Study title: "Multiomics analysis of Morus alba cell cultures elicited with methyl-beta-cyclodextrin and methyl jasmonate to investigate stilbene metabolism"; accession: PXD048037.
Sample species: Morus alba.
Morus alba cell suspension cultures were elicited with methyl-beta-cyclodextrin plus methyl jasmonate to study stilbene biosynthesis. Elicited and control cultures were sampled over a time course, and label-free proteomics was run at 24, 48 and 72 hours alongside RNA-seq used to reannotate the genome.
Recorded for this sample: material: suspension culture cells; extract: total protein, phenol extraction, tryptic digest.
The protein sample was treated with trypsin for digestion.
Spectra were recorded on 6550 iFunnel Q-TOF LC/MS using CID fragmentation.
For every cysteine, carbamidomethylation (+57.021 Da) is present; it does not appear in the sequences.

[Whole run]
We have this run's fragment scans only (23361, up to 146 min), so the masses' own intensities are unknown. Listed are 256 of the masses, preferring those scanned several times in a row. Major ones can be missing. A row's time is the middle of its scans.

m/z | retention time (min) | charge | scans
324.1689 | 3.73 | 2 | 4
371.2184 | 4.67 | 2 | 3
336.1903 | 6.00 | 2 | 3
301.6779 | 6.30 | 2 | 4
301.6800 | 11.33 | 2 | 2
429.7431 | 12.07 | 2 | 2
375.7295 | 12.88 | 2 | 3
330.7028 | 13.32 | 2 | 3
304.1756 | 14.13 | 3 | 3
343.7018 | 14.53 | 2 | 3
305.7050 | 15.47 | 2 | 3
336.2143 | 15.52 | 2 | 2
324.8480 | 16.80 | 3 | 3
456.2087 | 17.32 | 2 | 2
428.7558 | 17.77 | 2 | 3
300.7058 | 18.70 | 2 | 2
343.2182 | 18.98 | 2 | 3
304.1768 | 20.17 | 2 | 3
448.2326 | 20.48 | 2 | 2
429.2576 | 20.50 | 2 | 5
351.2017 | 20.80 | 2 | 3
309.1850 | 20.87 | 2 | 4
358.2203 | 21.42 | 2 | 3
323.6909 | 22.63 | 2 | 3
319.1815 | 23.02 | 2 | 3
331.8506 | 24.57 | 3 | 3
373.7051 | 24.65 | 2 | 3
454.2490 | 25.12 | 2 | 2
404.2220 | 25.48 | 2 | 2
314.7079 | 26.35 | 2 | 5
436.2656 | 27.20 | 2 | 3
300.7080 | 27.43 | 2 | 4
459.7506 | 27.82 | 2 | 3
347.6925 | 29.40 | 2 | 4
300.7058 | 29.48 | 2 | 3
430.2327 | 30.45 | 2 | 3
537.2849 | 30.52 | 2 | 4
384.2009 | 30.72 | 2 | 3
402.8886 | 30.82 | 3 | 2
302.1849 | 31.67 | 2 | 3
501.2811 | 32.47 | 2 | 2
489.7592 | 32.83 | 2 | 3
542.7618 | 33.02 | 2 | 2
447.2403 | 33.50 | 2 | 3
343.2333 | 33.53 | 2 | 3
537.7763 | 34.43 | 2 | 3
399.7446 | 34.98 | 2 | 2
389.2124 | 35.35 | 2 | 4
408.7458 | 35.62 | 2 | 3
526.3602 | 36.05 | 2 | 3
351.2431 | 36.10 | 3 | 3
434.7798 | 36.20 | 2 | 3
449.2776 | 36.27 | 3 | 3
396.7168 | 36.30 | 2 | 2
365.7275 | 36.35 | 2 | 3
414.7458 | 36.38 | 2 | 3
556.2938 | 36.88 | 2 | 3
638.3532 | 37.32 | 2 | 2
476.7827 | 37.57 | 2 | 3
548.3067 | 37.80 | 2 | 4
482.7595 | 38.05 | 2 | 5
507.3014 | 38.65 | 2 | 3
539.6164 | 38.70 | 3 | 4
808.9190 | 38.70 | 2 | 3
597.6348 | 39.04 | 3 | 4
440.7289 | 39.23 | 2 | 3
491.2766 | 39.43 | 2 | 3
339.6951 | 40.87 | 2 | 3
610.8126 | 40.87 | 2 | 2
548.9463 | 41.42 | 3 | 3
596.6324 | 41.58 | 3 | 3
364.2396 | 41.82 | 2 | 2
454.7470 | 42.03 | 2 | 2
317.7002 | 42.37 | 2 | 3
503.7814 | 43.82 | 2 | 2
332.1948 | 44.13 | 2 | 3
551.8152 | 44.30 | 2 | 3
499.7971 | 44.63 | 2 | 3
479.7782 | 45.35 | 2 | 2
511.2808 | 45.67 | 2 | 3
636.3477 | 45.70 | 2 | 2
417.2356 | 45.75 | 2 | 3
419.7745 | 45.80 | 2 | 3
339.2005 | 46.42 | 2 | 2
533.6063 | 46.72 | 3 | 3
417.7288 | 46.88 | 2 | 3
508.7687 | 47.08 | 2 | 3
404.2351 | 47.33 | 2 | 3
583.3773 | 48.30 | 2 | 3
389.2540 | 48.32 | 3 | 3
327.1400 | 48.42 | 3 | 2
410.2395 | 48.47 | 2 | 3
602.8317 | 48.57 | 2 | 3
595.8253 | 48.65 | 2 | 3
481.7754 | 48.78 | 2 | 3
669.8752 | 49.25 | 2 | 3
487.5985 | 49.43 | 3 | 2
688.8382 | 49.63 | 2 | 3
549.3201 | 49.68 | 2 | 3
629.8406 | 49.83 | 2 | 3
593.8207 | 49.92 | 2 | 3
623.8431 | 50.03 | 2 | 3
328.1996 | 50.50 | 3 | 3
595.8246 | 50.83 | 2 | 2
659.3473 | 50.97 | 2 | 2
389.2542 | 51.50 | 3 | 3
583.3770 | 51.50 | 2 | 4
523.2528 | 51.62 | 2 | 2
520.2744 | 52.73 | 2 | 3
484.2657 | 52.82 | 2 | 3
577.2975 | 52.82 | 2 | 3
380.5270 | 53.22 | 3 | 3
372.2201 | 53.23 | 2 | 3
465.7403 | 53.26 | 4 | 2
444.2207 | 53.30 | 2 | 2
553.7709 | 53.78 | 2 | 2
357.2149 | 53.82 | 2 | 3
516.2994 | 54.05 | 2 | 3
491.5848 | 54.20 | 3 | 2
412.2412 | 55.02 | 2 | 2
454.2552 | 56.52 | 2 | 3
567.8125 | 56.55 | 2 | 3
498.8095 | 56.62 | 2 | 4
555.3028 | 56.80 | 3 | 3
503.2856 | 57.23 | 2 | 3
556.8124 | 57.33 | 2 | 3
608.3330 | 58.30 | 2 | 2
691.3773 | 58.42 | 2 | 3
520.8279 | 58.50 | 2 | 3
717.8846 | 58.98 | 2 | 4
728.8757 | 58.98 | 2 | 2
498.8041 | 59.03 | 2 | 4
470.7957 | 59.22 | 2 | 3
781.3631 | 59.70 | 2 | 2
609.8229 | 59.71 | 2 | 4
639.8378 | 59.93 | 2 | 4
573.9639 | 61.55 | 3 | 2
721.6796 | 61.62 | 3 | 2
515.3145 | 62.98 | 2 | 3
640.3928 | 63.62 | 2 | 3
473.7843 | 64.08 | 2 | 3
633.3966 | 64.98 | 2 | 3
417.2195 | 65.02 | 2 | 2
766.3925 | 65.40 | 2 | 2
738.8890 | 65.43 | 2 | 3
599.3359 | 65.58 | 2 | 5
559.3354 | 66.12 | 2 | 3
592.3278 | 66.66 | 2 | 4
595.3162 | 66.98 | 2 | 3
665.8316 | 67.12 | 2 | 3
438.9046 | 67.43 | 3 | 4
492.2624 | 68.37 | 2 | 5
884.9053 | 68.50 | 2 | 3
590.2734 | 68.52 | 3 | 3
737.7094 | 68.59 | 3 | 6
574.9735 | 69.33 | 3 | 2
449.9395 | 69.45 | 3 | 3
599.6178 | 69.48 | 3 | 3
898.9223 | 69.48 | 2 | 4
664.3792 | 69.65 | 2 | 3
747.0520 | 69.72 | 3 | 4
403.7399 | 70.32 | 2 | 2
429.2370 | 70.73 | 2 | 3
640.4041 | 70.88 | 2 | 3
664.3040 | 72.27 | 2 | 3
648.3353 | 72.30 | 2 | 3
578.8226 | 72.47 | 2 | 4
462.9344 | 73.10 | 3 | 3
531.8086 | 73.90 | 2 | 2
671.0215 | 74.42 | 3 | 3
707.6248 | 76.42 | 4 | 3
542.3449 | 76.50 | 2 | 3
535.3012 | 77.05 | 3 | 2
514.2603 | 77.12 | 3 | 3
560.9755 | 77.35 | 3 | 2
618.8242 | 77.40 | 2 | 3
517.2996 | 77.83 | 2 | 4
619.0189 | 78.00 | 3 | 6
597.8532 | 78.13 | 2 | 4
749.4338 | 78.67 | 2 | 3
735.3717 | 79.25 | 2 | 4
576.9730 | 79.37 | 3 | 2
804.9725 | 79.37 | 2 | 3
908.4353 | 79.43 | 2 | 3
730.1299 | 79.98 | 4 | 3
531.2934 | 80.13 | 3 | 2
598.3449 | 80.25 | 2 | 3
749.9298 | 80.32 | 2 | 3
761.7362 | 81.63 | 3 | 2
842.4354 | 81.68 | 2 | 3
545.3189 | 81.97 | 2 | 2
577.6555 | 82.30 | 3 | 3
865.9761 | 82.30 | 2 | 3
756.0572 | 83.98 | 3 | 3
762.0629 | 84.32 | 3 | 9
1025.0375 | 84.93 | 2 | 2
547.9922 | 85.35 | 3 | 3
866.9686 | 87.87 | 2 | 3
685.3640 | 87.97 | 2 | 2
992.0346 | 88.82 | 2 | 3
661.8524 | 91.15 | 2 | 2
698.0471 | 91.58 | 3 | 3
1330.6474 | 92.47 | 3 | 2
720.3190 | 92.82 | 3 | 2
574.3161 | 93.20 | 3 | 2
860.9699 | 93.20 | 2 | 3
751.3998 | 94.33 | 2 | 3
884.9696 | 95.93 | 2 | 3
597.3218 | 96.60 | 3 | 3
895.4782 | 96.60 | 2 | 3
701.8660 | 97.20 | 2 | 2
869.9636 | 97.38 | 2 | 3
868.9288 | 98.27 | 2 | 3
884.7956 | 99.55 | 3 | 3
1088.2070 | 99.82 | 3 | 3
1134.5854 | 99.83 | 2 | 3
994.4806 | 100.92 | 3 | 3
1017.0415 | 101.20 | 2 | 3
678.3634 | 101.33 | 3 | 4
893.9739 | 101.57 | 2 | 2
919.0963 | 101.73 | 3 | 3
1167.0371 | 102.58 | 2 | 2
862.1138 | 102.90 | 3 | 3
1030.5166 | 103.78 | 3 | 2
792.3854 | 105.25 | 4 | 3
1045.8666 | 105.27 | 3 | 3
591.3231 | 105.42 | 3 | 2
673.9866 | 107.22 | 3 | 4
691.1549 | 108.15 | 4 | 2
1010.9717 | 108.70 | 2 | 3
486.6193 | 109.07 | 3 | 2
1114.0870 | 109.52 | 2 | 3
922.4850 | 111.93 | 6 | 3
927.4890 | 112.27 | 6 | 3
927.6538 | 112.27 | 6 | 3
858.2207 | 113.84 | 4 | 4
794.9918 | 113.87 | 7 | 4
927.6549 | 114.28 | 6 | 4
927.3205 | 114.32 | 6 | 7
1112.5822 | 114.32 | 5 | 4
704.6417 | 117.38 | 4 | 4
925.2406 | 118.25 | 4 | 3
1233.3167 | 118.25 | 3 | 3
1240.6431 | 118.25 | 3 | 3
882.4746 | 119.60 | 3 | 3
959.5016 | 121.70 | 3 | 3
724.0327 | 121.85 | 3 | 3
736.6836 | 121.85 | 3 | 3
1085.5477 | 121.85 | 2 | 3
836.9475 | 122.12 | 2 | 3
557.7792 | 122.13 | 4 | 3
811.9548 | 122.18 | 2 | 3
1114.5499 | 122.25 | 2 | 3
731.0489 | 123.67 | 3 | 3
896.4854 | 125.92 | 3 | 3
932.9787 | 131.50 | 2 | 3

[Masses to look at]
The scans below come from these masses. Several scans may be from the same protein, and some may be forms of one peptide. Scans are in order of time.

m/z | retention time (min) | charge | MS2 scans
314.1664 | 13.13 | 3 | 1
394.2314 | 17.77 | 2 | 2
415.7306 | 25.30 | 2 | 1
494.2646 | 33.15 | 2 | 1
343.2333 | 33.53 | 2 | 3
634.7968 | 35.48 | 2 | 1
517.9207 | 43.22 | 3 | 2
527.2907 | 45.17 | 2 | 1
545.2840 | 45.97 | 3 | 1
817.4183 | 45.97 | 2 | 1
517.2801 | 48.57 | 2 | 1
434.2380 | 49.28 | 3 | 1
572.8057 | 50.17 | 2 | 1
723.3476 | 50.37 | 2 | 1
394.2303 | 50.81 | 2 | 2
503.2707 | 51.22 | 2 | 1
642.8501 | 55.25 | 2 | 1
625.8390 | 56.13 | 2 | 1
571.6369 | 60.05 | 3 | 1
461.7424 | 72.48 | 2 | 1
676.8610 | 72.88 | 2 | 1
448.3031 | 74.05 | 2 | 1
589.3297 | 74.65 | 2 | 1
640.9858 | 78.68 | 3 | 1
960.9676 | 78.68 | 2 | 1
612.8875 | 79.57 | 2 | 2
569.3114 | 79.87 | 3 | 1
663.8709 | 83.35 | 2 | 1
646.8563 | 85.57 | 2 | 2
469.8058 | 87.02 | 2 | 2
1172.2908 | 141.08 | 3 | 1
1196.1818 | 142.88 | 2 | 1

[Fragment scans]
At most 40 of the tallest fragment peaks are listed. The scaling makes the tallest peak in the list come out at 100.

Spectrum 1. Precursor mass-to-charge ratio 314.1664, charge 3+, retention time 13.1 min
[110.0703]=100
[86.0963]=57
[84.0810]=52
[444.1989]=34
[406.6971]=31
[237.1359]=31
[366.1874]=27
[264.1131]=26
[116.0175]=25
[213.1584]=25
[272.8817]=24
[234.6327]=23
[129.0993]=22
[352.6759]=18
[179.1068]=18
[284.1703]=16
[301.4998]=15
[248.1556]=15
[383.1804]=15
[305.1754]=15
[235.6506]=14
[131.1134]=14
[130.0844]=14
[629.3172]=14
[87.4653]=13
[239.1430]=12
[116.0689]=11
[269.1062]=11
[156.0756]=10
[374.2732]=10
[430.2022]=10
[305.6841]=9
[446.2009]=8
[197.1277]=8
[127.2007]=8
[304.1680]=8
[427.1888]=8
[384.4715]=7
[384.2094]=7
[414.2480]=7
Peptide: HVFLCHK, highly likely, 85%; or something else, less likely, 15%
Labelled peaks:
* 110.0703 = H immonium
* 86.0963 = L/I immonium
* 84.0810 = K-NH3 immonium
* 444.1989 = y3
* 237.1359 = b2
* 366.1874 = b3-H2O
* 352.6759 = y5(2+)
* 284.1703 = y2
* 130.0844 = y1-NH3
* 384.2094 = b3

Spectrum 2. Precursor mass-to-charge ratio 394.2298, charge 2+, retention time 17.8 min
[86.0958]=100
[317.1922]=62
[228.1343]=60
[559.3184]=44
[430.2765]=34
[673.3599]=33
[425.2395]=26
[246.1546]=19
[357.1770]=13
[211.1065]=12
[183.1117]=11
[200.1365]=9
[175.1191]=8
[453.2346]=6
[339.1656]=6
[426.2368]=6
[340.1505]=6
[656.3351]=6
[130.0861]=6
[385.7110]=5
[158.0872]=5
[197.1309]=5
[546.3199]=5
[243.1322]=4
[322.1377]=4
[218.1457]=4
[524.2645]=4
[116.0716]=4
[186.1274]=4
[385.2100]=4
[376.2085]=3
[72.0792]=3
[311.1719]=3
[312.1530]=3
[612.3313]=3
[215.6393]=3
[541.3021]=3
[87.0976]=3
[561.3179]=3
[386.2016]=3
Peptide: not identified
Seems to contain ions of: LNEIAAR, charge 2, m/z 393.73; its peaks: y1 175.1191, b2 228.1343, y2 246.1546, y3 317.1922, b3 357.1770, y4 430.2765, b5 541.3021, y5 559.3184, b6 612.3313, y6 673.3599

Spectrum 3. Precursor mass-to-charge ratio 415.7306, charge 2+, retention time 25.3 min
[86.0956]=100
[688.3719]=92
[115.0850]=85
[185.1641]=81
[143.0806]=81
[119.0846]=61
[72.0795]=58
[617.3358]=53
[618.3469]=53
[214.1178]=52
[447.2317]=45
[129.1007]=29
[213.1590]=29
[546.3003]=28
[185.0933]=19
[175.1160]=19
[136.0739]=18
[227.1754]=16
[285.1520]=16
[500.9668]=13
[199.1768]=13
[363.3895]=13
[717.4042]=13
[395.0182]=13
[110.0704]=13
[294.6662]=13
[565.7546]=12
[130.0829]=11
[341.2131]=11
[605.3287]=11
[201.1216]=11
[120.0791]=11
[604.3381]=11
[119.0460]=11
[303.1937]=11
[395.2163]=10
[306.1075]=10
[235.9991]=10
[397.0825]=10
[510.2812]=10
Peptide: unknown

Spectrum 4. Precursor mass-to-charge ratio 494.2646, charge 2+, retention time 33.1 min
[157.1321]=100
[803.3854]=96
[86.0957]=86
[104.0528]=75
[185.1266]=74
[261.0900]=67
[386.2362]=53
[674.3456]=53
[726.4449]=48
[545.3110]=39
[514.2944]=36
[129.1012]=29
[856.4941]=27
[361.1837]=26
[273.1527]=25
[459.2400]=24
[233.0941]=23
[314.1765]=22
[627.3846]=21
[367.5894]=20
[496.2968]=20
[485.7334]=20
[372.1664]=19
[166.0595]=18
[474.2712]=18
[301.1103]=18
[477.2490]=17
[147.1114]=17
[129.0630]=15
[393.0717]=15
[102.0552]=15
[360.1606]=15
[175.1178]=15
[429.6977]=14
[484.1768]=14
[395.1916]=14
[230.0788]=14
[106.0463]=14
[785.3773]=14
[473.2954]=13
Peptide: AIEEALADR, highly likely, 90%
Labelled peaks:
* 157.1321 = a2
* 803.3854 = y7
* 86.0957 = L/I immonium
* 185.1266 = b2
* 674.3456 = y6
* 545.3110 = y5
* 361.1837 = y3
* 273.1527 = y5(2+)
* 314.1765 = b3
* 474.2712 = y4
* 102.0552 = E immonium
* 175.1178 = y1
* 785.3773 = y7-H2O

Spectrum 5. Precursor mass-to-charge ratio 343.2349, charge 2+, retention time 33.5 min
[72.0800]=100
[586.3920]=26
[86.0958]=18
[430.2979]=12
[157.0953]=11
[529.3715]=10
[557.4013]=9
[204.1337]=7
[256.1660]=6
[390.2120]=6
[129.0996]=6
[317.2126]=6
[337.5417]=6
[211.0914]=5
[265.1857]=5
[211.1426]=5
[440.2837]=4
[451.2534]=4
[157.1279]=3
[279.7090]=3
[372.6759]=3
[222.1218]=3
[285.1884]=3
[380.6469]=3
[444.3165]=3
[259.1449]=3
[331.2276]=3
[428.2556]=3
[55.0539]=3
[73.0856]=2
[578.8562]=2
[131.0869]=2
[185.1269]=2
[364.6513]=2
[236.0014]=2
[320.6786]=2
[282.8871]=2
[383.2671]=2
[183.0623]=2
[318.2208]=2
Peptide: VGVIIGK, more likely than not, 65%; or VGVLIGK, less likely, 30%
Labelled peaks (best match):
* 72.0800 = V immonium
* 586.3920 = y6
* 86.0958 = L/I immonium
* 430.2979 = y4
* 157.0953 = b2
* 529.3715 = y5
* 204.1337 = y2
* 256.1660 = b3
* 129.0996 = a2
* 317.2126 = y3
* 265.1857 = y5(2+)
* 285.1884 = y6-NH3(2+)

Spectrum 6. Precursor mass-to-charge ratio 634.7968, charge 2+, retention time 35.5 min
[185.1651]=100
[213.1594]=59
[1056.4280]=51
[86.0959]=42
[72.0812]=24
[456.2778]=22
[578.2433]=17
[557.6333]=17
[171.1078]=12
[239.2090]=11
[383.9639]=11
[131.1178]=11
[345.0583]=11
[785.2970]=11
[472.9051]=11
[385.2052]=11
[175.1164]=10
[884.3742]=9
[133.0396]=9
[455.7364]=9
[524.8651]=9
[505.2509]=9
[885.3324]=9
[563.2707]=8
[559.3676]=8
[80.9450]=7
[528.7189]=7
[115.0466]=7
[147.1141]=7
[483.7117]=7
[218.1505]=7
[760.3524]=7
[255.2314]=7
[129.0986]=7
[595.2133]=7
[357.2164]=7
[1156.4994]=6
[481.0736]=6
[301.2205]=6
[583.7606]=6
Peptide: LVGDVCYDEAK, almost certain, 98%
Labelled peaks:
* 185.1651 = a2
* 213.1594 = b2
* 1056.4280 = y9
* 86.0959 = L/I immonium
* 72.0812 = V immonium
* 578.2433 = y10(2+)
* 385.2052 = b4
* 884.3742 = y7
* 528.7189 = y9(2+)
* 147.1141 = y1
* 218.1505 = y2

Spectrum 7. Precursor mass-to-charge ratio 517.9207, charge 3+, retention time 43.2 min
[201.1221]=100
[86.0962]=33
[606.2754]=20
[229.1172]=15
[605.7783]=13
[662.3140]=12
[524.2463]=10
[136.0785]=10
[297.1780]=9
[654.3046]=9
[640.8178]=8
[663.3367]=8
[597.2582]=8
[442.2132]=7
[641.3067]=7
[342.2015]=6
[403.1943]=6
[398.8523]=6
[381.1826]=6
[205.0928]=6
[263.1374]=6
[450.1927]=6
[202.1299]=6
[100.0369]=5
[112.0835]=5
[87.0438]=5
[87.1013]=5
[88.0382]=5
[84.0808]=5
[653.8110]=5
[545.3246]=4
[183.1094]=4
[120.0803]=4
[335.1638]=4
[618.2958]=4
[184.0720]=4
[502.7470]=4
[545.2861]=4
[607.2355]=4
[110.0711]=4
Peptide: DLLYKDYQADHK(carb), less likely, 25%; or something else, more likely than not, 75%
Labelled peaks:
* 201.1221 = a2
* 86.0962 = L/I immonium
* 606.2754 = y9(2+) M+1
* 229.1172 = b2
* 605.7783 = y9(2+)
* 662.3140 = y10(2+)
* 524.2463 = y8(2+)
* 136.0785 = Y immonium
* 597.2582 = y9-NH3(2+)
* 442.2132 = y3
* 641.3067 = y5
* 342.2015 = b3
* 88.0382 = a1
* 84.0808 = K-NH3 immonium
* 653.8110 = y10-NH3(2+)
* 110.0711 = H immonium

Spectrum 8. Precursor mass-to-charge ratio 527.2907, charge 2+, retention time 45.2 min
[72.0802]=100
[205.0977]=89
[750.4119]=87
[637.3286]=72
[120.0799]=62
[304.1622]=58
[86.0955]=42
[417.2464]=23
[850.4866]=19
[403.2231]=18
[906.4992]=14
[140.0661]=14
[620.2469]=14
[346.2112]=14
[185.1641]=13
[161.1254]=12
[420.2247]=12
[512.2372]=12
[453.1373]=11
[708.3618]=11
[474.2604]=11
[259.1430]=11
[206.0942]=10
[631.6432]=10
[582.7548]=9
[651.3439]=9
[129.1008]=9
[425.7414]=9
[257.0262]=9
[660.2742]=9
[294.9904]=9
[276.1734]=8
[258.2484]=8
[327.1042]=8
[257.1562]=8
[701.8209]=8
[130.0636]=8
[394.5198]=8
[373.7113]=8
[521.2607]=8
Peptide: FGVIYAGAQK, almost certain, 99%
Labelled peaks:
* 72.0802 = V immonium
* 205.0977 = b2
* 750.4119 = y7
* 637.3286 = y6
* 120.0799 = F immonium
* 304.1622 = b3
* 86.0955 = L/I immonium
* 417.2464 = b4
* 403.2231 = y4
* 906.4992 = y9
* 346.2112 = y3
* 708.3618 = b7
* 474.2604 = y5
* 651.3439 = b6
* 129.1008 = y1-H2O
* 276.1734 = a3

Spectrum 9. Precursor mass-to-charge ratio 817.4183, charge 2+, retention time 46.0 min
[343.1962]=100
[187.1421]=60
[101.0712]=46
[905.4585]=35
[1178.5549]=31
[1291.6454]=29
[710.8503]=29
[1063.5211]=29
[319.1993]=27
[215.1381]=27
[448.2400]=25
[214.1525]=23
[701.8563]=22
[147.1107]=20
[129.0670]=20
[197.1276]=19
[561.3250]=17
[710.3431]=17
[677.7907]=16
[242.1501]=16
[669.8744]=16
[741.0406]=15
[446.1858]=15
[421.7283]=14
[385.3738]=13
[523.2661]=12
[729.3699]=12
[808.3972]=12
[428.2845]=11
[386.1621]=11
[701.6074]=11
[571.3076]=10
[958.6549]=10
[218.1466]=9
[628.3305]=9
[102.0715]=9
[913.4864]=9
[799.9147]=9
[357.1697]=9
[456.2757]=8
Peptide: TLQIDGTSEQIETAK, almost certain, 99%
Labelled peaks:
* 343.1962 = b3
* 187.1421 = a2
* 101.0712 = Q immonium
* 905.4585 = y8
* 1178.5549 = y11
* 1291.6454 = y12
* 710.8503 = y13(2+) M+1
* 1063.5211 = y10
* 319.1993 = y3
* 215.1381 = b2
* 448.2400 = y4
* 214.1525 = internal LQ-CO
* 147.1107 = y1
* 197.1276 = b2-H2O
* 561.3250 = y5
* 710.3431 = y13(2+)
* 242.1501 = internal LQ
* 446.1858 = internal TSEQ
* 523.2661 = y10-H2O(2+)
* 729.3699 = b7
* 808.3972 = parent-H2O(2+)
* 428.2845 = a4
* 571.3076 = b5
* 218.1466 = y2
* 628.3305 = b6
* 456.2757 = b4

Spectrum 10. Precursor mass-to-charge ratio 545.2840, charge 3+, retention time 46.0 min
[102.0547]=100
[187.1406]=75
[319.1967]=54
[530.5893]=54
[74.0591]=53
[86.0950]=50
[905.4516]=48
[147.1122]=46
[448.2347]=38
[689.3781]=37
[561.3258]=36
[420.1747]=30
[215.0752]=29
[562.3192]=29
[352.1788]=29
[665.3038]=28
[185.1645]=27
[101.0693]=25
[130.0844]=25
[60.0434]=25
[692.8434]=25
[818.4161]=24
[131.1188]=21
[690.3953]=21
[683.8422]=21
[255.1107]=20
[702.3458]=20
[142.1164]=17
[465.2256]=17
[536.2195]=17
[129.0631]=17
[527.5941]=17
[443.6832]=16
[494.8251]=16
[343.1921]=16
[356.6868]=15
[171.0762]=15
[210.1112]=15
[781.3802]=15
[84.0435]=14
Same neutral mass as scan 9, in a different charge state and at about the same time. The peaks in common include that scan's b3, y1, y3, y4, y5 and y8.
Peptide: TLQIDGTSEQIETAK, almost certain, 99%
Labelled peaks:
* 102.0547 = E immonium
* 187.1406 = a2
* 319.1967 = y3
* 74.0591 = y1(2+)
* 86.0950 = L/I immonium
* 905.4516 = y8
* 147.1122 = y1
* 448.2347 = y4
* 689.3781 = y6
* 561.3258 = y5
* 101.0693 = Q immonium
* 130.0844 = y1-NH3
* 60.0434 = S immonium
* 818.4161 = y7
* 343.1921 = b3
* 84.0435 = E-H2O immonium

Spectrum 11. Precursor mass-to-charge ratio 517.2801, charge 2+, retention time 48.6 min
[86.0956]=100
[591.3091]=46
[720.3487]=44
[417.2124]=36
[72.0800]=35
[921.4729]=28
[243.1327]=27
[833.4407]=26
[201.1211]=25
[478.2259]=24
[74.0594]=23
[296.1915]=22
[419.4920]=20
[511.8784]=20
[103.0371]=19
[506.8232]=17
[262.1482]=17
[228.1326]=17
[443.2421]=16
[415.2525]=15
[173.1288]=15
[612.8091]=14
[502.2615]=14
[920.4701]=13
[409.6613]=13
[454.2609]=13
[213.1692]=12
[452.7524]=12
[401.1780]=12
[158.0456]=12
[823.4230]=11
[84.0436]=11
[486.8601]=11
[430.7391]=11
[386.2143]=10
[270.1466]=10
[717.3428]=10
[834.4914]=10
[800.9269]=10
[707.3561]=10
Peptide: LSLELESSR, almost certain, 99%
Labelled peaks:
* 86.0956 = L/I immonium
* 591.3091 = y5
* 720.3487 = y6
* 243.1327 = internal LE
* 833.4407 = y7
* 201.1211 = b2
* 478.2259 = y4
* 296.1915 = b3-H2O
* 262.1482 = y2
* 443.2421 = b4
* 415.2525 = a4
* 173.1288 = a2
* 920.4701 = y8
* 84.0436 = E-H2O immonium

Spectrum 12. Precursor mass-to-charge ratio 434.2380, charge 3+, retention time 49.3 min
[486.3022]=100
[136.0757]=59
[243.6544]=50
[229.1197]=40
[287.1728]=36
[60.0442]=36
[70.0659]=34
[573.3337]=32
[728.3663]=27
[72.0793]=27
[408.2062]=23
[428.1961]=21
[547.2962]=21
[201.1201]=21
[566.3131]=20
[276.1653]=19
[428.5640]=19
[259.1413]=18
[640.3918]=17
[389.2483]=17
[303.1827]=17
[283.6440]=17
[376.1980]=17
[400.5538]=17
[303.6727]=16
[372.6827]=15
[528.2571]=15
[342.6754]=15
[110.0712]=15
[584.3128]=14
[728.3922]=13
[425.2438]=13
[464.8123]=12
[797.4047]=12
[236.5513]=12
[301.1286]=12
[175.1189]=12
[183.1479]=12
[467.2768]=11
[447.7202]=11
Peptide: GVHLSAYSPLTR, highly likely, 90%
Labelled peaks:
* 486.3022 = y4
* 136.0757 = Y immonium
* 243.6544 = y4(2+)
* 287.1728 = y5(2+)
* 60.0442 = S immonium
* 70.0659 = P immonium
* 573.3337 = y5
* 728.3663 = b7
* 72.0793 = V immonium
* 408.2062 = b8(2+)
* 547.2962 = b6-H2O
* 276.1653 = y2
* 428.5640 = parent-NH3(3+)
* 259.1413 = y2-NH3
* 389.2483 = y3
* 110.0712 = H immonium
* 797.4047 = b8-H2O
* 175.1189 = y1
* 447.7202 = b9-H2O(2+)

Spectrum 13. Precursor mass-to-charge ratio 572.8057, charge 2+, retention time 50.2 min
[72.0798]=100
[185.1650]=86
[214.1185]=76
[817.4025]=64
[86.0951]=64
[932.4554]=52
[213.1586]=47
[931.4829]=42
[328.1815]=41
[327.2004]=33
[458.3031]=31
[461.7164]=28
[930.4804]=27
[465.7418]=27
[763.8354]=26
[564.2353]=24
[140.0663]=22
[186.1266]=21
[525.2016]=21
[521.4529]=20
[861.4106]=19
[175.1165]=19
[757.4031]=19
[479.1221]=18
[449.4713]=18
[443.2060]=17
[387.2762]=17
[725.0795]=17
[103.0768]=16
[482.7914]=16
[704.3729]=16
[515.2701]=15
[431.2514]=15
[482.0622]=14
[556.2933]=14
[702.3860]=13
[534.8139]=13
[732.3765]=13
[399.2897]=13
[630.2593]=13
Peptide: IVAELESPMR, more likely than not, 80%; or something else, less likely, 20%
Labelled peaks:
* 72.0798 = V immonium
* 185.1650 = a2
* 86.0951 = L/I immonium
* 932.4554 = y8
* 213.1586 = b2
* 861.4106 = y7
* 175.1165 = y1
* 732.3765 = y6
Likely also present: GGVIDEDALVR, charge 2, m/z 572.30; its peaks: b3 214.1185, b4 327.2004, y7 817.4025, y8 930.4804

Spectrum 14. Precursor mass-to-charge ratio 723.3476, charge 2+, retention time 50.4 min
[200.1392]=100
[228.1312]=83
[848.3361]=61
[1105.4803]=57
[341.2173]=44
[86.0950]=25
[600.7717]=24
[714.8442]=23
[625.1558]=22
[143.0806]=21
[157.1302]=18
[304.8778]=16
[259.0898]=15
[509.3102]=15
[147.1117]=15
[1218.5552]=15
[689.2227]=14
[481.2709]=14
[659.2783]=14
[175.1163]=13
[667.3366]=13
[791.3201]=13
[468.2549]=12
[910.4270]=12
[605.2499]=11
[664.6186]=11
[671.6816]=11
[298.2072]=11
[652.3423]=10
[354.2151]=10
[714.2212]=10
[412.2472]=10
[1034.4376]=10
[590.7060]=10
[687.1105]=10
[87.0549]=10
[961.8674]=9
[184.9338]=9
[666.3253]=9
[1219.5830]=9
Peptide: NILASVGADADEDR, almost certain, 99%
Labelled peaks:
* 200.1392 = a2
* 228.1312 = b2
* 848.3361 = y8
* 1105.4803 = y11
* 341.2173 = b3
* 86.0950 = L/I immonium
* 600.7717 = y12-H2O(2+)
* 1218.5552 = y12
* 481.2709 = b5-H2O
* 175.1163 = y1
* 791.3201 = y7
* 605.2499 = y5
* 1034.4376 = y10
* 87.0549 = a1
* 666.3253 = y13(2+)

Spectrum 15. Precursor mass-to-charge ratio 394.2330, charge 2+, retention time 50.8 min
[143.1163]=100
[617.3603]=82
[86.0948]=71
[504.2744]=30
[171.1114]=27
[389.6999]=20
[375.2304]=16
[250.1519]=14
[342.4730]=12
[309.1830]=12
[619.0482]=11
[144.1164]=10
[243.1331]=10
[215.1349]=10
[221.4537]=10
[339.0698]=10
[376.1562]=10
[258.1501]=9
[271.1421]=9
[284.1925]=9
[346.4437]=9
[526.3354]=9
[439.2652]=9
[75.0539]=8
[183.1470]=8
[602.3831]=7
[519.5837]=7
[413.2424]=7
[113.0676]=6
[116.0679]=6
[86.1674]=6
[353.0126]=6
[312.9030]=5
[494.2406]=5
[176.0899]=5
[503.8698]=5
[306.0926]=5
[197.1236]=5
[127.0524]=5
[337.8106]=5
Peptide: unidentified

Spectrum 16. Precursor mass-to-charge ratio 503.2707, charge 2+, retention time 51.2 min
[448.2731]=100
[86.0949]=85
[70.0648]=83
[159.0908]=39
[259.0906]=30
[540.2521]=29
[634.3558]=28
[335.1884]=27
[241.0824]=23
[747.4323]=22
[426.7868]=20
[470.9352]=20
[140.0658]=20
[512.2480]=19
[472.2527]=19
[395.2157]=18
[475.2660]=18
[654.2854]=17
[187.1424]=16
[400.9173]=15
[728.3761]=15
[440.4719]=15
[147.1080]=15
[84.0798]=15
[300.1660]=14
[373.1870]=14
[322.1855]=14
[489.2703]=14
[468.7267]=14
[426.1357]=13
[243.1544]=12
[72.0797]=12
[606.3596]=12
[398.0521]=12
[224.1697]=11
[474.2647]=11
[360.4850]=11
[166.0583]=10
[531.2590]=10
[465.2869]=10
Peptide: EELWITSK, highly likely, 90%
Labelled peaks:
* 448.2731 = y4
* 86.0949 = L/I immonium
* 159.0908 = W immonium
* 259.0906 = b2
* 634.3558 = y5
* 335.1884 = y3
* 241.0824 = b2-H2O
* 747.4323 = y6
* 84.0798 = K-NH3 immonium
* 300.1660 = internal LW

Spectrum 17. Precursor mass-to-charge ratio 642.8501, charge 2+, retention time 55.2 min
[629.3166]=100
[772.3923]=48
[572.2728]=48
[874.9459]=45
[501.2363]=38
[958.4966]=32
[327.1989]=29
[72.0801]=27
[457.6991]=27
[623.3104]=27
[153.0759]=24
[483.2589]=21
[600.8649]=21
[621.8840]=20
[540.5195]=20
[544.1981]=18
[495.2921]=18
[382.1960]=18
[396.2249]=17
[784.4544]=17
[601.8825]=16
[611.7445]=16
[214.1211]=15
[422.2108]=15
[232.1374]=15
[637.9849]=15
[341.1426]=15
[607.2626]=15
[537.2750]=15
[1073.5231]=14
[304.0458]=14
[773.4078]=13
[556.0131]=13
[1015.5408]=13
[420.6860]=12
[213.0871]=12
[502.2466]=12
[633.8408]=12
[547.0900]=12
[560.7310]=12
Peptide: IGGVSVSLAGPDGR, about even, 40%; or something else, about even, 60%
Labelled peaks:
* 772.3923 = y8
* 572.2728 = y6
* 501.2363 = y5
* 958.4966 = y10
* 327.1989 = b4
* 72.0801 = V immonium
* 495.2921 = b6-H2O
* 396.2249 = b5-H2O
* 784.4544 = b9
* 232.1374 = y2
* 341.1426 = internal AGPD
* 633.8408 = parent-H2O(2+)

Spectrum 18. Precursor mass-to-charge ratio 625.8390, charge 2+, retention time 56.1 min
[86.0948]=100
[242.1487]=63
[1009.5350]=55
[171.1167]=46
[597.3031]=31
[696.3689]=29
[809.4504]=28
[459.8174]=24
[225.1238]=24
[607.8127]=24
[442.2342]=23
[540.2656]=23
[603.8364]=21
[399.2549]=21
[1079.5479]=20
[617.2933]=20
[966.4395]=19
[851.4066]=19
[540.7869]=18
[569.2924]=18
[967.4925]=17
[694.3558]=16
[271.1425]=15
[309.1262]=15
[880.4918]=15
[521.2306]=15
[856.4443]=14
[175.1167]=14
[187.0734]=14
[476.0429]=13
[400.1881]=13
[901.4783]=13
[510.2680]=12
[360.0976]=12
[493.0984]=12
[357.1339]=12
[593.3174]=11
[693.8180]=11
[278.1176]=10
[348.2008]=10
Peptide: IQEAIVSFTSR, almost certain, 99%
Labelled peaks:
* 86.0948 = L/I immonium
* 242.1487 = b2
* 1009.5350 = y9
* 597.3031 = y5
* 696.3689 = y6
* 809.4504 = y7
* 225.1238 = b2-NH3
* 442.2342 = b4
* 569.2924 = y10(2+)
* 880.4918 = y8
* 175.1167 = y1
* 510.2680 = y4

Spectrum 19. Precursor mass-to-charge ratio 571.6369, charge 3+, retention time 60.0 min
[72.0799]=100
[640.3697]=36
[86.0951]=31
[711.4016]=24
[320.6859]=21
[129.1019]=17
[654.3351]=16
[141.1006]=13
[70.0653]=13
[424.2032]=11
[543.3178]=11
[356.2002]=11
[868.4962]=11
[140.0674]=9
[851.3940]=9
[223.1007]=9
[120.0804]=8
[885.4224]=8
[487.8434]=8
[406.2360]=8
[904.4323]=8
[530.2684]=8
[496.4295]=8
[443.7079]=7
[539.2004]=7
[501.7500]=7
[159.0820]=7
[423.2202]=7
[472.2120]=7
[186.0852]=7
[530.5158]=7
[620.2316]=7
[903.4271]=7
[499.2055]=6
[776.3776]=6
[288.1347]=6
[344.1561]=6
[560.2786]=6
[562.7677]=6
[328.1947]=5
Peptide: LFNNASAGAGVAPPLDAK, highly likely, 90%
Labelled peaks:
* 72.0799 = V immonium
* 640.3697 = y6
* 86.0951 = L/I immonium
* 711.4016 = y7
* 320.6859 = y6(2+)
* 129.1019 = y1-H2O
* 70.0653 = P immonium
* 543.3178 = y5
* 356.2002 = y7(2+)
* 120.0804 = F immonium
* 885.4224 = b10-H2O
* 423.2202 = internal PPLD
* 472.2120 = b4-NH3
* 186.0852 = internal NA
* 903.4271 = b10
* 344.1561 = internal NASA
* 560.2786 = b5

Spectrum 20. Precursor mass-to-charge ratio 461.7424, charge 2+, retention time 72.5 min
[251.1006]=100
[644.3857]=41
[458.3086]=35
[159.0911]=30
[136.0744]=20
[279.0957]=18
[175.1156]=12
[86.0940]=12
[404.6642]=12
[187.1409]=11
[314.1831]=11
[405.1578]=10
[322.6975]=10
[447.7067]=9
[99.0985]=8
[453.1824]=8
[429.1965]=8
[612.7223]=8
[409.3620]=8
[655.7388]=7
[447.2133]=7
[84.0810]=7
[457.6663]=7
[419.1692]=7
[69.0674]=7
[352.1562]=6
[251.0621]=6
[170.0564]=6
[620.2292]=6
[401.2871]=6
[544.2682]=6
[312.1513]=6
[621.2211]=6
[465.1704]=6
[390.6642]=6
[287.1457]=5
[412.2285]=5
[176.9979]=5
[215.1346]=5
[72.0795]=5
Peptide: DYWGLLR, highly likely, 90%
Labelled peaks:
* 251.1006 = a2
* 644.3857 = y5
* 458.3086 = y4
* 159.0911 = W immonium
* 136.0744 = Y immonium
* 279.0957 = b2
* 175.1156 = y1
* 86.0940 = L/I immonium
* 314.1831 = y5-NH3(2+)
* 322.6975 = y5(2+)
* 401.2871 = y3
* 465.1704 = b3

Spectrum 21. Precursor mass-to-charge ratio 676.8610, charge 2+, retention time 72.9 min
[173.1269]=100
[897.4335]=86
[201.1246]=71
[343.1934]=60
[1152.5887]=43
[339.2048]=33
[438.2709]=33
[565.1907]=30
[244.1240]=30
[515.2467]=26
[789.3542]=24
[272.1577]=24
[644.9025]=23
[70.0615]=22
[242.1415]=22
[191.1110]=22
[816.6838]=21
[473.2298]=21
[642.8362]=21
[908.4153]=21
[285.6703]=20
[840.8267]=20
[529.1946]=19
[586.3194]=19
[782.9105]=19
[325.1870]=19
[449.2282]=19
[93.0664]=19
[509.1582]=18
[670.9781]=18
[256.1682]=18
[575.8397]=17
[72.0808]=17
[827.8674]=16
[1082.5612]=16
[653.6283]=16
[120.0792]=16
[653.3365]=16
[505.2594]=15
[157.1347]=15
Peptide: TVAALPFEYDVK, highly likely, 90%
Labelled peaks:
* 173.1269 = a2
* 897.4335 = y7
* 201.1246 = b2
* 343.1934 = b4
* 1152.5887 = y10
* 438.2709 = b5-H2O
* 272.1577 = b3
* 325.1870 = b4-H2O
* 449.2282 = y7(2+)
* 72.0808 = V immonium
* 120.0792 = F immonium

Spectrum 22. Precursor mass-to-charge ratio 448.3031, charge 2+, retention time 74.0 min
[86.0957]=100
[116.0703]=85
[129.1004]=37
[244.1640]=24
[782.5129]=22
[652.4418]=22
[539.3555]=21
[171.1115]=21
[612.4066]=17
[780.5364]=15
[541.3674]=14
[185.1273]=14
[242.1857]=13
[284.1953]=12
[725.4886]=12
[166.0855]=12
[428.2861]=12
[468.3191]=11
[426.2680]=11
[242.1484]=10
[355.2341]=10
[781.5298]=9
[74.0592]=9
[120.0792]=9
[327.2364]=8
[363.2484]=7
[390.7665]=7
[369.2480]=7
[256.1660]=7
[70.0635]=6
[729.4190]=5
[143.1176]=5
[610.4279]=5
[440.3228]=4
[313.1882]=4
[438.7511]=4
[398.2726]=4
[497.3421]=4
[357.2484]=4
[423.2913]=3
Peptide: LGLALALKP, more likely than not, 65%; or IGLALALKP, less likely, 30%
Labelled peaks (best match):
* 86.0957 = L/I immonium
* 116.0703 = y1
* 244.1640 = y2
* 782.5129 = y8
* 652.4418 = b7
* 539.3555 = b6
* 171.1115 = b2
* 612.4066 = y6
* 780.5364 = b8
* 541.3674 = y5
* 185.1273 = internal LA
* 242.1857 = internal LK
* 284.1953 = b3
* 725.4886 = y7
* 428.2861 = y4
* 468.3191 = b5
* 242.1484 = internal GLA
* 355.2341 = b4
* 327.2364 = a4
* 363.2484 = y7(2+)
* 390.7665 = b8(2+)
* 369.2480 = internal LALA
* 256.1660 = internal ALA
* 70.0635 = P immonium
* 143.1176 = a2
* 440.3228 = a5
* 357.2484 = y3

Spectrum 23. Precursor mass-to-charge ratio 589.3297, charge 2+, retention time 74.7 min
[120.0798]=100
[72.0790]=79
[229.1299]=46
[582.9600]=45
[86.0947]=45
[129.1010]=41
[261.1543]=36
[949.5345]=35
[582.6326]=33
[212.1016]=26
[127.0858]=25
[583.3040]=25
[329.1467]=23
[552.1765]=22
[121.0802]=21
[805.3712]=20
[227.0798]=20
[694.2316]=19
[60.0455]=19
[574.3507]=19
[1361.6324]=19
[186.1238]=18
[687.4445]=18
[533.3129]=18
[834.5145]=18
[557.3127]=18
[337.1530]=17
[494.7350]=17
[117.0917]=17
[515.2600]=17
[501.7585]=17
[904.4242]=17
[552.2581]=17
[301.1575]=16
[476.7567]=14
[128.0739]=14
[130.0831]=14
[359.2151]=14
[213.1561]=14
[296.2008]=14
Peptide: GK(carb)DFLSIINK, highly likely, 90%
Labelled peaks:
* 120.0798 = F immonium
* 229.1299 = b2
* 86.0947 = L/I immonium
* 129.1010 = y1-H2O
* 261.1543 = y2
* 949.5345 = y8
* 212.1016 = b2-NH3
* 60.0455 = S immonium
* 574.3507 = y5
* 687.4445 = y6
* 834.5145 = y7

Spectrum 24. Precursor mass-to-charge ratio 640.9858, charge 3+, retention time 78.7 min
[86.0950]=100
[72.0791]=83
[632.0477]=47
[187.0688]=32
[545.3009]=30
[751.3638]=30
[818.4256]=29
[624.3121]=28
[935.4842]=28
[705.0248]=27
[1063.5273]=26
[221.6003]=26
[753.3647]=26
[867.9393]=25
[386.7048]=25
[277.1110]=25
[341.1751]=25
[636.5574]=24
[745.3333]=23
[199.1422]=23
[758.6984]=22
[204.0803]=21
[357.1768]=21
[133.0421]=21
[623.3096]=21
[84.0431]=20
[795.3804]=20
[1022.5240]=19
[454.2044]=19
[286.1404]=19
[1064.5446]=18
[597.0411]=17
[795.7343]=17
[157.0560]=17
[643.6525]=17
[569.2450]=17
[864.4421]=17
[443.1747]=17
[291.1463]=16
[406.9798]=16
Peptide: ADVAEVCIQALQFEEAK, almost certain, 99%
Labelled peaks:
* 86.0950 = L/I immonium
* 72.0791 = V immonium
* 187.0688 = b2
* 751.3638 = y6
* 935.4842 = y8
* 1063.5273 = y9
* 867.9393 = y15(2+)
* 745.3333 = b7
* 357.1768 = b4
* 133.0421 = C(cam) immonium
* 623.3096 = y5
* 84.0431 = E-H2O immonium
* 286.1404 = b3
* 864.4421 = y7

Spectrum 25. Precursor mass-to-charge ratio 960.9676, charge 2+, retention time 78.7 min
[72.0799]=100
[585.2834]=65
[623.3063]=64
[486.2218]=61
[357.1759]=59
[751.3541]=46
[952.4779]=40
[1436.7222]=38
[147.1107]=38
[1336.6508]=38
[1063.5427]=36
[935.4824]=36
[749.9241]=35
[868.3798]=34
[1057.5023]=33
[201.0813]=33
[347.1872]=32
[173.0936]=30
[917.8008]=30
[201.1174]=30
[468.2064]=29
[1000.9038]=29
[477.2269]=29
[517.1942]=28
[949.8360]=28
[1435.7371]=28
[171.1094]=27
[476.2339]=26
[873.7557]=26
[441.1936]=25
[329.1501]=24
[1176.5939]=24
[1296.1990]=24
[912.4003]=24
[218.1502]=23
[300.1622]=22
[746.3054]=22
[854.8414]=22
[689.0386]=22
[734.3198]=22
Same neutral mass as scan 24, at another charge and at about the same time. The peaks in common include that scan's b4, y5, y6, y8 and y9.
Peptide: ADVAEVCIQALQFEEAK, highly likely, 90%
Labelled peaks:
* 72.0799 = V immonium
* 585.2834 = b6
* 623.3063 = y5
* 486.2218 = b5
* 357.1759 = b4
* 751.3541 = y6
* 952.4779 = parent-NH3(2+)
* 147.1107 = y1
* 1336.6508 = y11
* 1063.5427 = y9
* 935.4824 = y8
* 1057.5023 = b10
* 347.1872 = y3
* 468.2064 = b5-H2O
* 1435.7371 = y12
* 476.2339 = y4
* 218.1502 = y2

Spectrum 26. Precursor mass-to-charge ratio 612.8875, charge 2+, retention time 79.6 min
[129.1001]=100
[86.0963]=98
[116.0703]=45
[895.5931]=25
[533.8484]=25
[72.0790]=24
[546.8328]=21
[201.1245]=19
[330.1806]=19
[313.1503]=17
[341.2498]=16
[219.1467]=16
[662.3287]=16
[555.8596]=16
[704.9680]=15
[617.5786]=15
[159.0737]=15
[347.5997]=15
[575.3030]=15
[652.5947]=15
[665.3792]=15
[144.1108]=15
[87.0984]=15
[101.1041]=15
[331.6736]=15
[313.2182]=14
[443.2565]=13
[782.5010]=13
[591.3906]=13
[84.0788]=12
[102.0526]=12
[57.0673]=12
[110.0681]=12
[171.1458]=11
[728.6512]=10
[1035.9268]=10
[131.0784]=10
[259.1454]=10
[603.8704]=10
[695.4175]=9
Peptide: SAK(carb)IGLALALKP, about even, 40%; or something else, about even, 60%
Labelled peaks:
* 86.0963 = L/I immonium
* 116.0703 = y1
* 895.5931 = y9
* 533.8484 = y10(2+)
* 546.8328 = b11-NH3(2+)
* 330.1806 = b3
* 313.1503 = b3-NH3
* 159.0737 = b2
* 87.0984 = L/I immonium M+1
* 313.2182 = internal ALK
* 443.2565 = b4
* 782.5010 = y8
* 84.0788 = K-NH3 immonium
* 131.0784 = a2
* 603.8704 = parent-H2O(2+)

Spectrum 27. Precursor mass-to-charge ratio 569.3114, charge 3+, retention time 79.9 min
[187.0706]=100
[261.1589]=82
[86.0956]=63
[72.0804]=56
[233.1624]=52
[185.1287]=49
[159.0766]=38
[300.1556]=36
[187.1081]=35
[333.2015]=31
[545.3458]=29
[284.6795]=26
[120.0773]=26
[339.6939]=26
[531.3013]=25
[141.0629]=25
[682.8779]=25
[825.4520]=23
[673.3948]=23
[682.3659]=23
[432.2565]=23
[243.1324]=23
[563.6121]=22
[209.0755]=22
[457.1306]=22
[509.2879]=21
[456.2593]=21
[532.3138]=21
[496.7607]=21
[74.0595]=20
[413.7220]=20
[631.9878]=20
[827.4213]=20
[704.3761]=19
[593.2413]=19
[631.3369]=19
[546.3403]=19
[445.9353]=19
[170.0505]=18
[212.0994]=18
Peptide: GELFLADVSTQLK(carb)NK, more likely than not, 70%; or GELFLADVSTQLKNK(carb), less likely, 20%
Labelled peaks (best match):
* 187.0706 = b2
* 261.1589 = y2
* 86.0956 = L/I immonium
* 72.0804 = V immonium
* 185.1287 = internal LA
* 159.0766 = a2
* 300.1556 = b3
* 187.1081 = internal VS
* 545.3458 = y4
* 673.3948 = y5
* 432.2565 = y3
* 243.1324 = internal EL
* 74.0595 = y1(2+)
* 827.4213 = b8-H2O
* 631.3369 = b6

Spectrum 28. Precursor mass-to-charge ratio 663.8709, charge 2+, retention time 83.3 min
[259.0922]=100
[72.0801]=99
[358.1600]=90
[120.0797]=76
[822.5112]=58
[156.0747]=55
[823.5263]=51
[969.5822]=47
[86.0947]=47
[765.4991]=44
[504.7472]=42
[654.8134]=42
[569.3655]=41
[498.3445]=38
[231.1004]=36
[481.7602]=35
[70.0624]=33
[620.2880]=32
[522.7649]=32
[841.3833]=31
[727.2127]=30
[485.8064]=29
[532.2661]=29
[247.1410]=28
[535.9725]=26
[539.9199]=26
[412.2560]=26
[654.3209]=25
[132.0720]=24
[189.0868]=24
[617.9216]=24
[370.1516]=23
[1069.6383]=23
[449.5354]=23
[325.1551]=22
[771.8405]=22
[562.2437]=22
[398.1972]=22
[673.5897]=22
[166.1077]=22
Peptide: EEVFGPVAPLLR, highly likely, 90%
Labelled peaks:
* 259.0922 = b2
* 72.0801 = V immonium
* 358.1600 = b3
* 120.0797 = F immonium
* 822.5112 = y8
* 969.5822 = y9
* 86.0947 = L/I immonium
* 765.4991 = y7
* 498.3445 = y4
* 231.1004 = a2
* 70.0624 = P immonium
* 562.2437 = b5

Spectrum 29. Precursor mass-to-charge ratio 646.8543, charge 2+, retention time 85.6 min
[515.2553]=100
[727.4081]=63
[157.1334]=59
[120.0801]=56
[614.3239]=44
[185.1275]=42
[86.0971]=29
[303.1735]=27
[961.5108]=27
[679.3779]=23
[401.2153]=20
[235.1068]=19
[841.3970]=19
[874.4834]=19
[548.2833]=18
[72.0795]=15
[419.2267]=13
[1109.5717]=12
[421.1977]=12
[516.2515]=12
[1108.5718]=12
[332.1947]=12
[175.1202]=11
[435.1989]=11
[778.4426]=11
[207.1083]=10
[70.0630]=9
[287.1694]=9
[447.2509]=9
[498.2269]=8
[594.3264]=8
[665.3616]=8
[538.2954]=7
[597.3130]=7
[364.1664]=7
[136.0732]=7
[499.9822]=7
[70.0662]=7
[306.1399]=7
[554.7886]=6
Peptide: AIFSFIVPDQR, almost certain, 99%
Labelled peaks:
* 515.2553 = y4
* 727.4081 = y6
* 157.1334 = a2
* 120.0801 = F immonium
* 614.3239 = y5
* 185.1275 = b2
* 86.0971 = L/I immonium
* 303.1735 = y2
* 961.5108 = y8
* 679.3779 = b6
* 401.2153 = b4-H2O
* 235.1068 = internal FS
* 874.4834 = y7
* 548.2833 = b5-H2O
* 72.0795 = V immonium
* 419.2267 = b4
* 1109.5717 = y9 M+1
* 1108.5718 = y9
* 332.1947 = b3
* 175.1202 = y1
* 778.4426 = b7
* 498.2269 = y4-NH3
* 70.0662 = P immonium
* 554.7886 = y9(2+)

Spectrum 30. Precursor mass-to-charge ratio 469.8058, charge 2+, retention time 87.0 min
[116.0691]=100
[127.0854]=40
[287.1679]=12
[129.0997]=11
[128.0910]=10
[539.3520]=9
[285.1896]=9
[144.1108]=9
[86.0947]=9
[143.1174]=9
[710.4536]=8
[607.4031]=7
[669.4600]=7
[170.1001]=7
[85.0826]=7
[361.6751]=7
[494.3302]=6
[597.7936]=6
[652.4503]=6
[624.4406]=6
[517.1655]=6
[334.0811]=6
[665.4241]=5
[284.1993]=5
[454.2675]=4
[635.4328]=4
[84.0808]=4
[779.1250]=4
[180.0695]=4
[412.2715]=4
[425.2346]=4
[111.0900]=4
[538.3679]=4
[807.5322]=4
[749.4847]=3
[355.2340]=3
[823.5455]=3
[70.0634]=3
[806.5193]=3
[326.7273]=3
Peptide: IGLALALK(carb)P, more likely than not, 70%; or LGLALALK(carb)P, less likely, 20%
Labelled peaks (best match):
* 116.0691 = y1
* 287.1679 = y2
* 539.3520 = b6
* 285.1896 = internal LK(carb)
* 86.0947 = L/I immonium
* 143.1174 = a2
* 652.4503 = b7
* 624.4406 = a7
* 284.1993 = b3
* 454.2675 = y4-NH3
* 412.2715 = b8(2+)
* 355.2340 = b4
* 823.5455 = b8
* 70.0634 = P immonium
* 806.5193 = b8-NH3

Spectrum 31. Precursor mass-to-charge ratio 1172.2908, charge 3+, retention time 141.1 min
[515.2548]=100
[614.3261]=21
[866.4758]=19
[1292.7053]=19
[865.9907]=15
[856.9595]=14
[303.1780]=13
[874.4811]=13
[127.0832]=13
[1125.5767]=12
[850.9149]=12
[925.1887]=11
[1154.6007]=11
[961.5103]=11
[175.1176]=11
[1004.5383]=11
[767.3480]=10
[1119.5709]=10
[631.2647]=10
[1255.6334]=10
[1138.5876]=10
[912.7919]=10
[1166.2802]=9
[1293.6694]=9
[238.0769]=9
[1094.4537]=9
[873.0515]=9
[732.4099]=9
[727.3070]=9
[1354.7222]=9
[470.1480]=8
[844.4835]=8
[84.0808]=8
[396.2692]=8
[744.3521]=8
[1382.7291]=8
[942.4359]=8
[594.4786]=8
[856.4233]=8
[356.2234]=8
Peptide: VDTNSNLLTTITVDEPAPGLK(carb)AIFSFIVPDQR, about even, 40%; or something else, about even, 60%
Labelled peaks:
* 515.2548 = y4
* 614.3261 = y5
* 1292.7053 = y11
* 865.9907 = y15(2+)
* 303.1780 = y2
* 874.4811 = y7
* 1154.6007 = b11-H2O
* 961.5103 = y8
* 175.1176 = y1
* 631.2647 = b6
* 1255.6334 = b12-H2O
* 1138.5876 = b22-H2O(2+)
* 1166.2802 = parent-H2O(3+)
* 732.4099 = y12(2+)
* 1354.7222 = b13-H2O
* 744.3521 = b7

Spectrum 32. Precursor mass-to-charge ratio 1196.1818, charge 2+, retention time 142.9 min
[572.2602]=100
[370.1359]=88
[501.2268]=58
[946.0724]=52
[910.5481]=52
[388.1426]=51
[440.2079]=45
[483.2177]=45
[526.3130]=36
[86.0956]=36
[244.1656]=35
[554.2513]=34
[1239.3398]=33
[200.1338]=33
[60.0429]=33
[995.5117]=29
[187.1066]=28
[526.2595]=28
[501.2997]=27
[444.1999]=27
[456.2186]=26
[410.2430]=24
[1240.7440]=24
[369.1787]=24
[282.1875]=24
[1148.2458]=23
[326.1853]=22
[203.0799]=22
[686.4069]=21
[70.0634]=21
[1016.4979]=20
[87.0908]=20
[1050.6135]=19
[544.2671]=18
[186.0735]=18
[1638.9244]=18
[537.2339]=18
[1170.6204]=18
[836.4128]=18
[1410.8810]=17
Peptide: DANSIAPAIQGIDALIILTSAVPK, highly likely, 90%
Labelled peaks:
* 572.2602 = b6
* 370.1359 = b4-H2O
* 501.2268 = b5
* 946.0724 = y19(2+)
* 910.5481 = y18(2+)
* 388.1426 = b4
* 483.2177 = b5-H2O
* 86.0956 = L/I immonium
* 244.1656 = y2
* 554.2513 = b6-H2O
* 60.0429 = S immonium
* 501.2997 = y5
* 1240.7440 = y12
* 70.0634 = P immonium
* 544.2671 = a6
* 836.4128 = b9-NH3
* 1410.8810 = y14

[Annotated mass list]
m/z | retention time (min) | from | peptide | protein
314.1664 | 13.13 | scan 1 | HVFLCHK | Altered inheritance of mitochondria protein 32 (W9SPZ8)
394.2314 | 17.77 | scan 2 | unknown | -
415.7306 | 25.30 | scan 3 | unknown | -
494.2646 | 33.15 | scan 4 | AIEEALADR | Uncharacterized protein (W9R374)
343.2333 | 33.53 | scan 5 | VGVIIGK (I or L uncertain) | Far upstream element-binding protein 2 (W9R3G4)
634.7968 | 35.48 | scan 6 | LVGDVCYDEAK | Bifunctional protein FolD (W9RX84)
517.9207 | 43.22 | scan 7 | DLLYKDYQADHK(carb) (only a guess) | Mitochondrial outer membrane protein porin of 36 kDa (W9R9M3), if the peptide is right
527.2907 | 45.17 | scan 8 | FGVIYAGAQK | Phosphoserine aminotransferase (W9SMR2)
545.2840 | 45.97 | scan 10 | TLQIDGTSEQIETAK | Far upstream element-binding protein 2 (W9R3G4)
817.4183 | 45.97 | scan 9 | TLQIDGTSEQIETAK | Far upstream element-binding protein 2 (W9R3G4)
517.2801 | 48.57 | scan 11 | LSLELESSR | Uncharacterized protein (W9R374)
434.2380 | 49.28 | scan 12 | GVHLSAYSPLTR | Aldo-keto reductase family 4 member C10 (W9QG57)
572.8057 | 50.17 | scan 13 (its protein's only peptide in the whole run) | IVAELESPMR (uncertain) | p21-activated protein kinase-interacting protein 1-like protein (W9QJ71), if the peptide is right (rests on one peptide)
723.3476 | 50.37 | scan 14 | NILASVGADADEDR | 60S acidic ribosomal protein P2-4 (W9QSW8)
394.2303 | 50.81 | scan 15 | unknown | -
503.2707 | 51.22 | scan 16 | EELWITSK | Aldo-keto reductase family 4 member C10 (W9QG57)
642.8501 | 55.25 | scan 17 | IGGVSVSLAGPDGR (only a guess) | -
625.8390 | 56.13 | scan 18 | IQEAIVSFTSR | Uncharacterized protein (W9R374)
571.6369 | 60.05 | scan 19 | LFNNASAGAGVAPPLDAK | Far upstream element-binding protein 2 (W9R3G4)
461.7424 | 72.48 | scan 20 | DYWGLLR | La-like protein (W9RMR2)
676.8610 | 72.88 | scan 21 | TVAALPFEYDVK | La-like protein (W9RMR2)
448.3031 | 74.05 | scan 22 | LGLALALKP (I or L uncertain) | Mitochondrial outer membrane protein porin of 36 kDa (W9R9M3)
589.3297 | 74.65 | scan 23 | GK(carb)DFLSIINK | Phosphoserine aminotransferase (W9SMR2)
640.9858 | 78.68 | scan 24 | ADVAEVCIQALQFEEAK | NAD(P)-binding domain-containing protein (W9SIH0)
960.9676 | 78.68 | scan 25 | ADVAEVCIQALQFEEAK | NAD(P)-binding domain-containing protein (W9SIH0)
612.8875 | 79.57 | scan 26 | SAK(carb)IGLALALKP (only a guess) | Mitochondrial outer membrane protein porin of 36 kDa (W9R9M3), if the peptide is right
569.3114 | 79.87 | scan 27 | GELFLADVSTQLK(carb)NK (site uncertain) | Mitochondrial outer membrane protein porin of 36 kDa (W9R9M3)
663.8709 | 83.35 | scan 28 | EEVFGPVAPLLR | Succinate-semialdehyde dehydrogenase, mitochondrial (W9QR14)
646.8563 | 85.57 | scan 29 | AIFSFIVPDQR | Mitochondrial outer membrane protein porin of 36 kDa (W9R9M3)
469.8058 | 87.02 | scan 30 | IGLALALK(carb)P (I or L uncertain) | Mitochondrial outer membrane protein porin of 36 kDa (W9R9M3)
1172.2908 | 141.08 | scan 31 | VDTNSNLLTTITVDEPAPGLK(carb)AIFSFIVPDQR (only a guess) | Mitochondrial outer membrane protein porin of 36 kDa (W9R9M3), if the peptide is right
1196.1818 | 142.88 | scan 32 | DANSIAPAIQGIDALIILTSAVPK | NAD(P)-binding domain-containing protein (W9SIH0)

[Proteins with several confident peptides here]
- Scans 4, 11 and 18: 3 peptides of Uncharacterized protein (L484_009331, W9R374, Morus notabilis). These scans cover residues 193-201, 405-413 and 813-823 of its 1381 residues.
- Scans 5, 9, 10 and 19: 3 peptides of Far upstream element-binding protein 2 (L484_019523, W9R3G4, Morus notabilis). These scans cover residues 74-91, 147-153 and 278-292 of its 692 residues.
- Scans 8 and 23: 2 peptides of Phosphoserine aminotransferase (L484_026578, W9SMR2, Morus notabilis). These scans cover residues 104-113 and 248-257 of its 422 residues.
- Scans 12 and 16: 2 peptides of Aldo-keto reductase family 4 member C10 (L484_016980, W9QG57, Morus notabilis). These scans cover residues 73-80 and 199-210 of its 307 residues.
- Scans 20 and 21: 2 peptides of La-like protein (L484_007270, W9RMR2, Morus notabilis). These scans cover residues 117-128 and 412-418 of its 480 residues.
- Scans 22, 27, 29 and 30: 4 peptides of Mitochondrial outer membrane protein porin of 36 kDa (L484_021090, W9R9M3, Morus notabilis). These scans cover residues 49-63, 92-102 and 268-276 of its 276 residues. Scans 7, 26 and 31 may belong here too.
- Scans 24, 25 and 32: 2 peptides of NAD(P)-binding domain-containing protein (L484_021269, W9SIH0, Morus notabilis). These scans cover residues 129-152 and 276-292 of its 323 residues.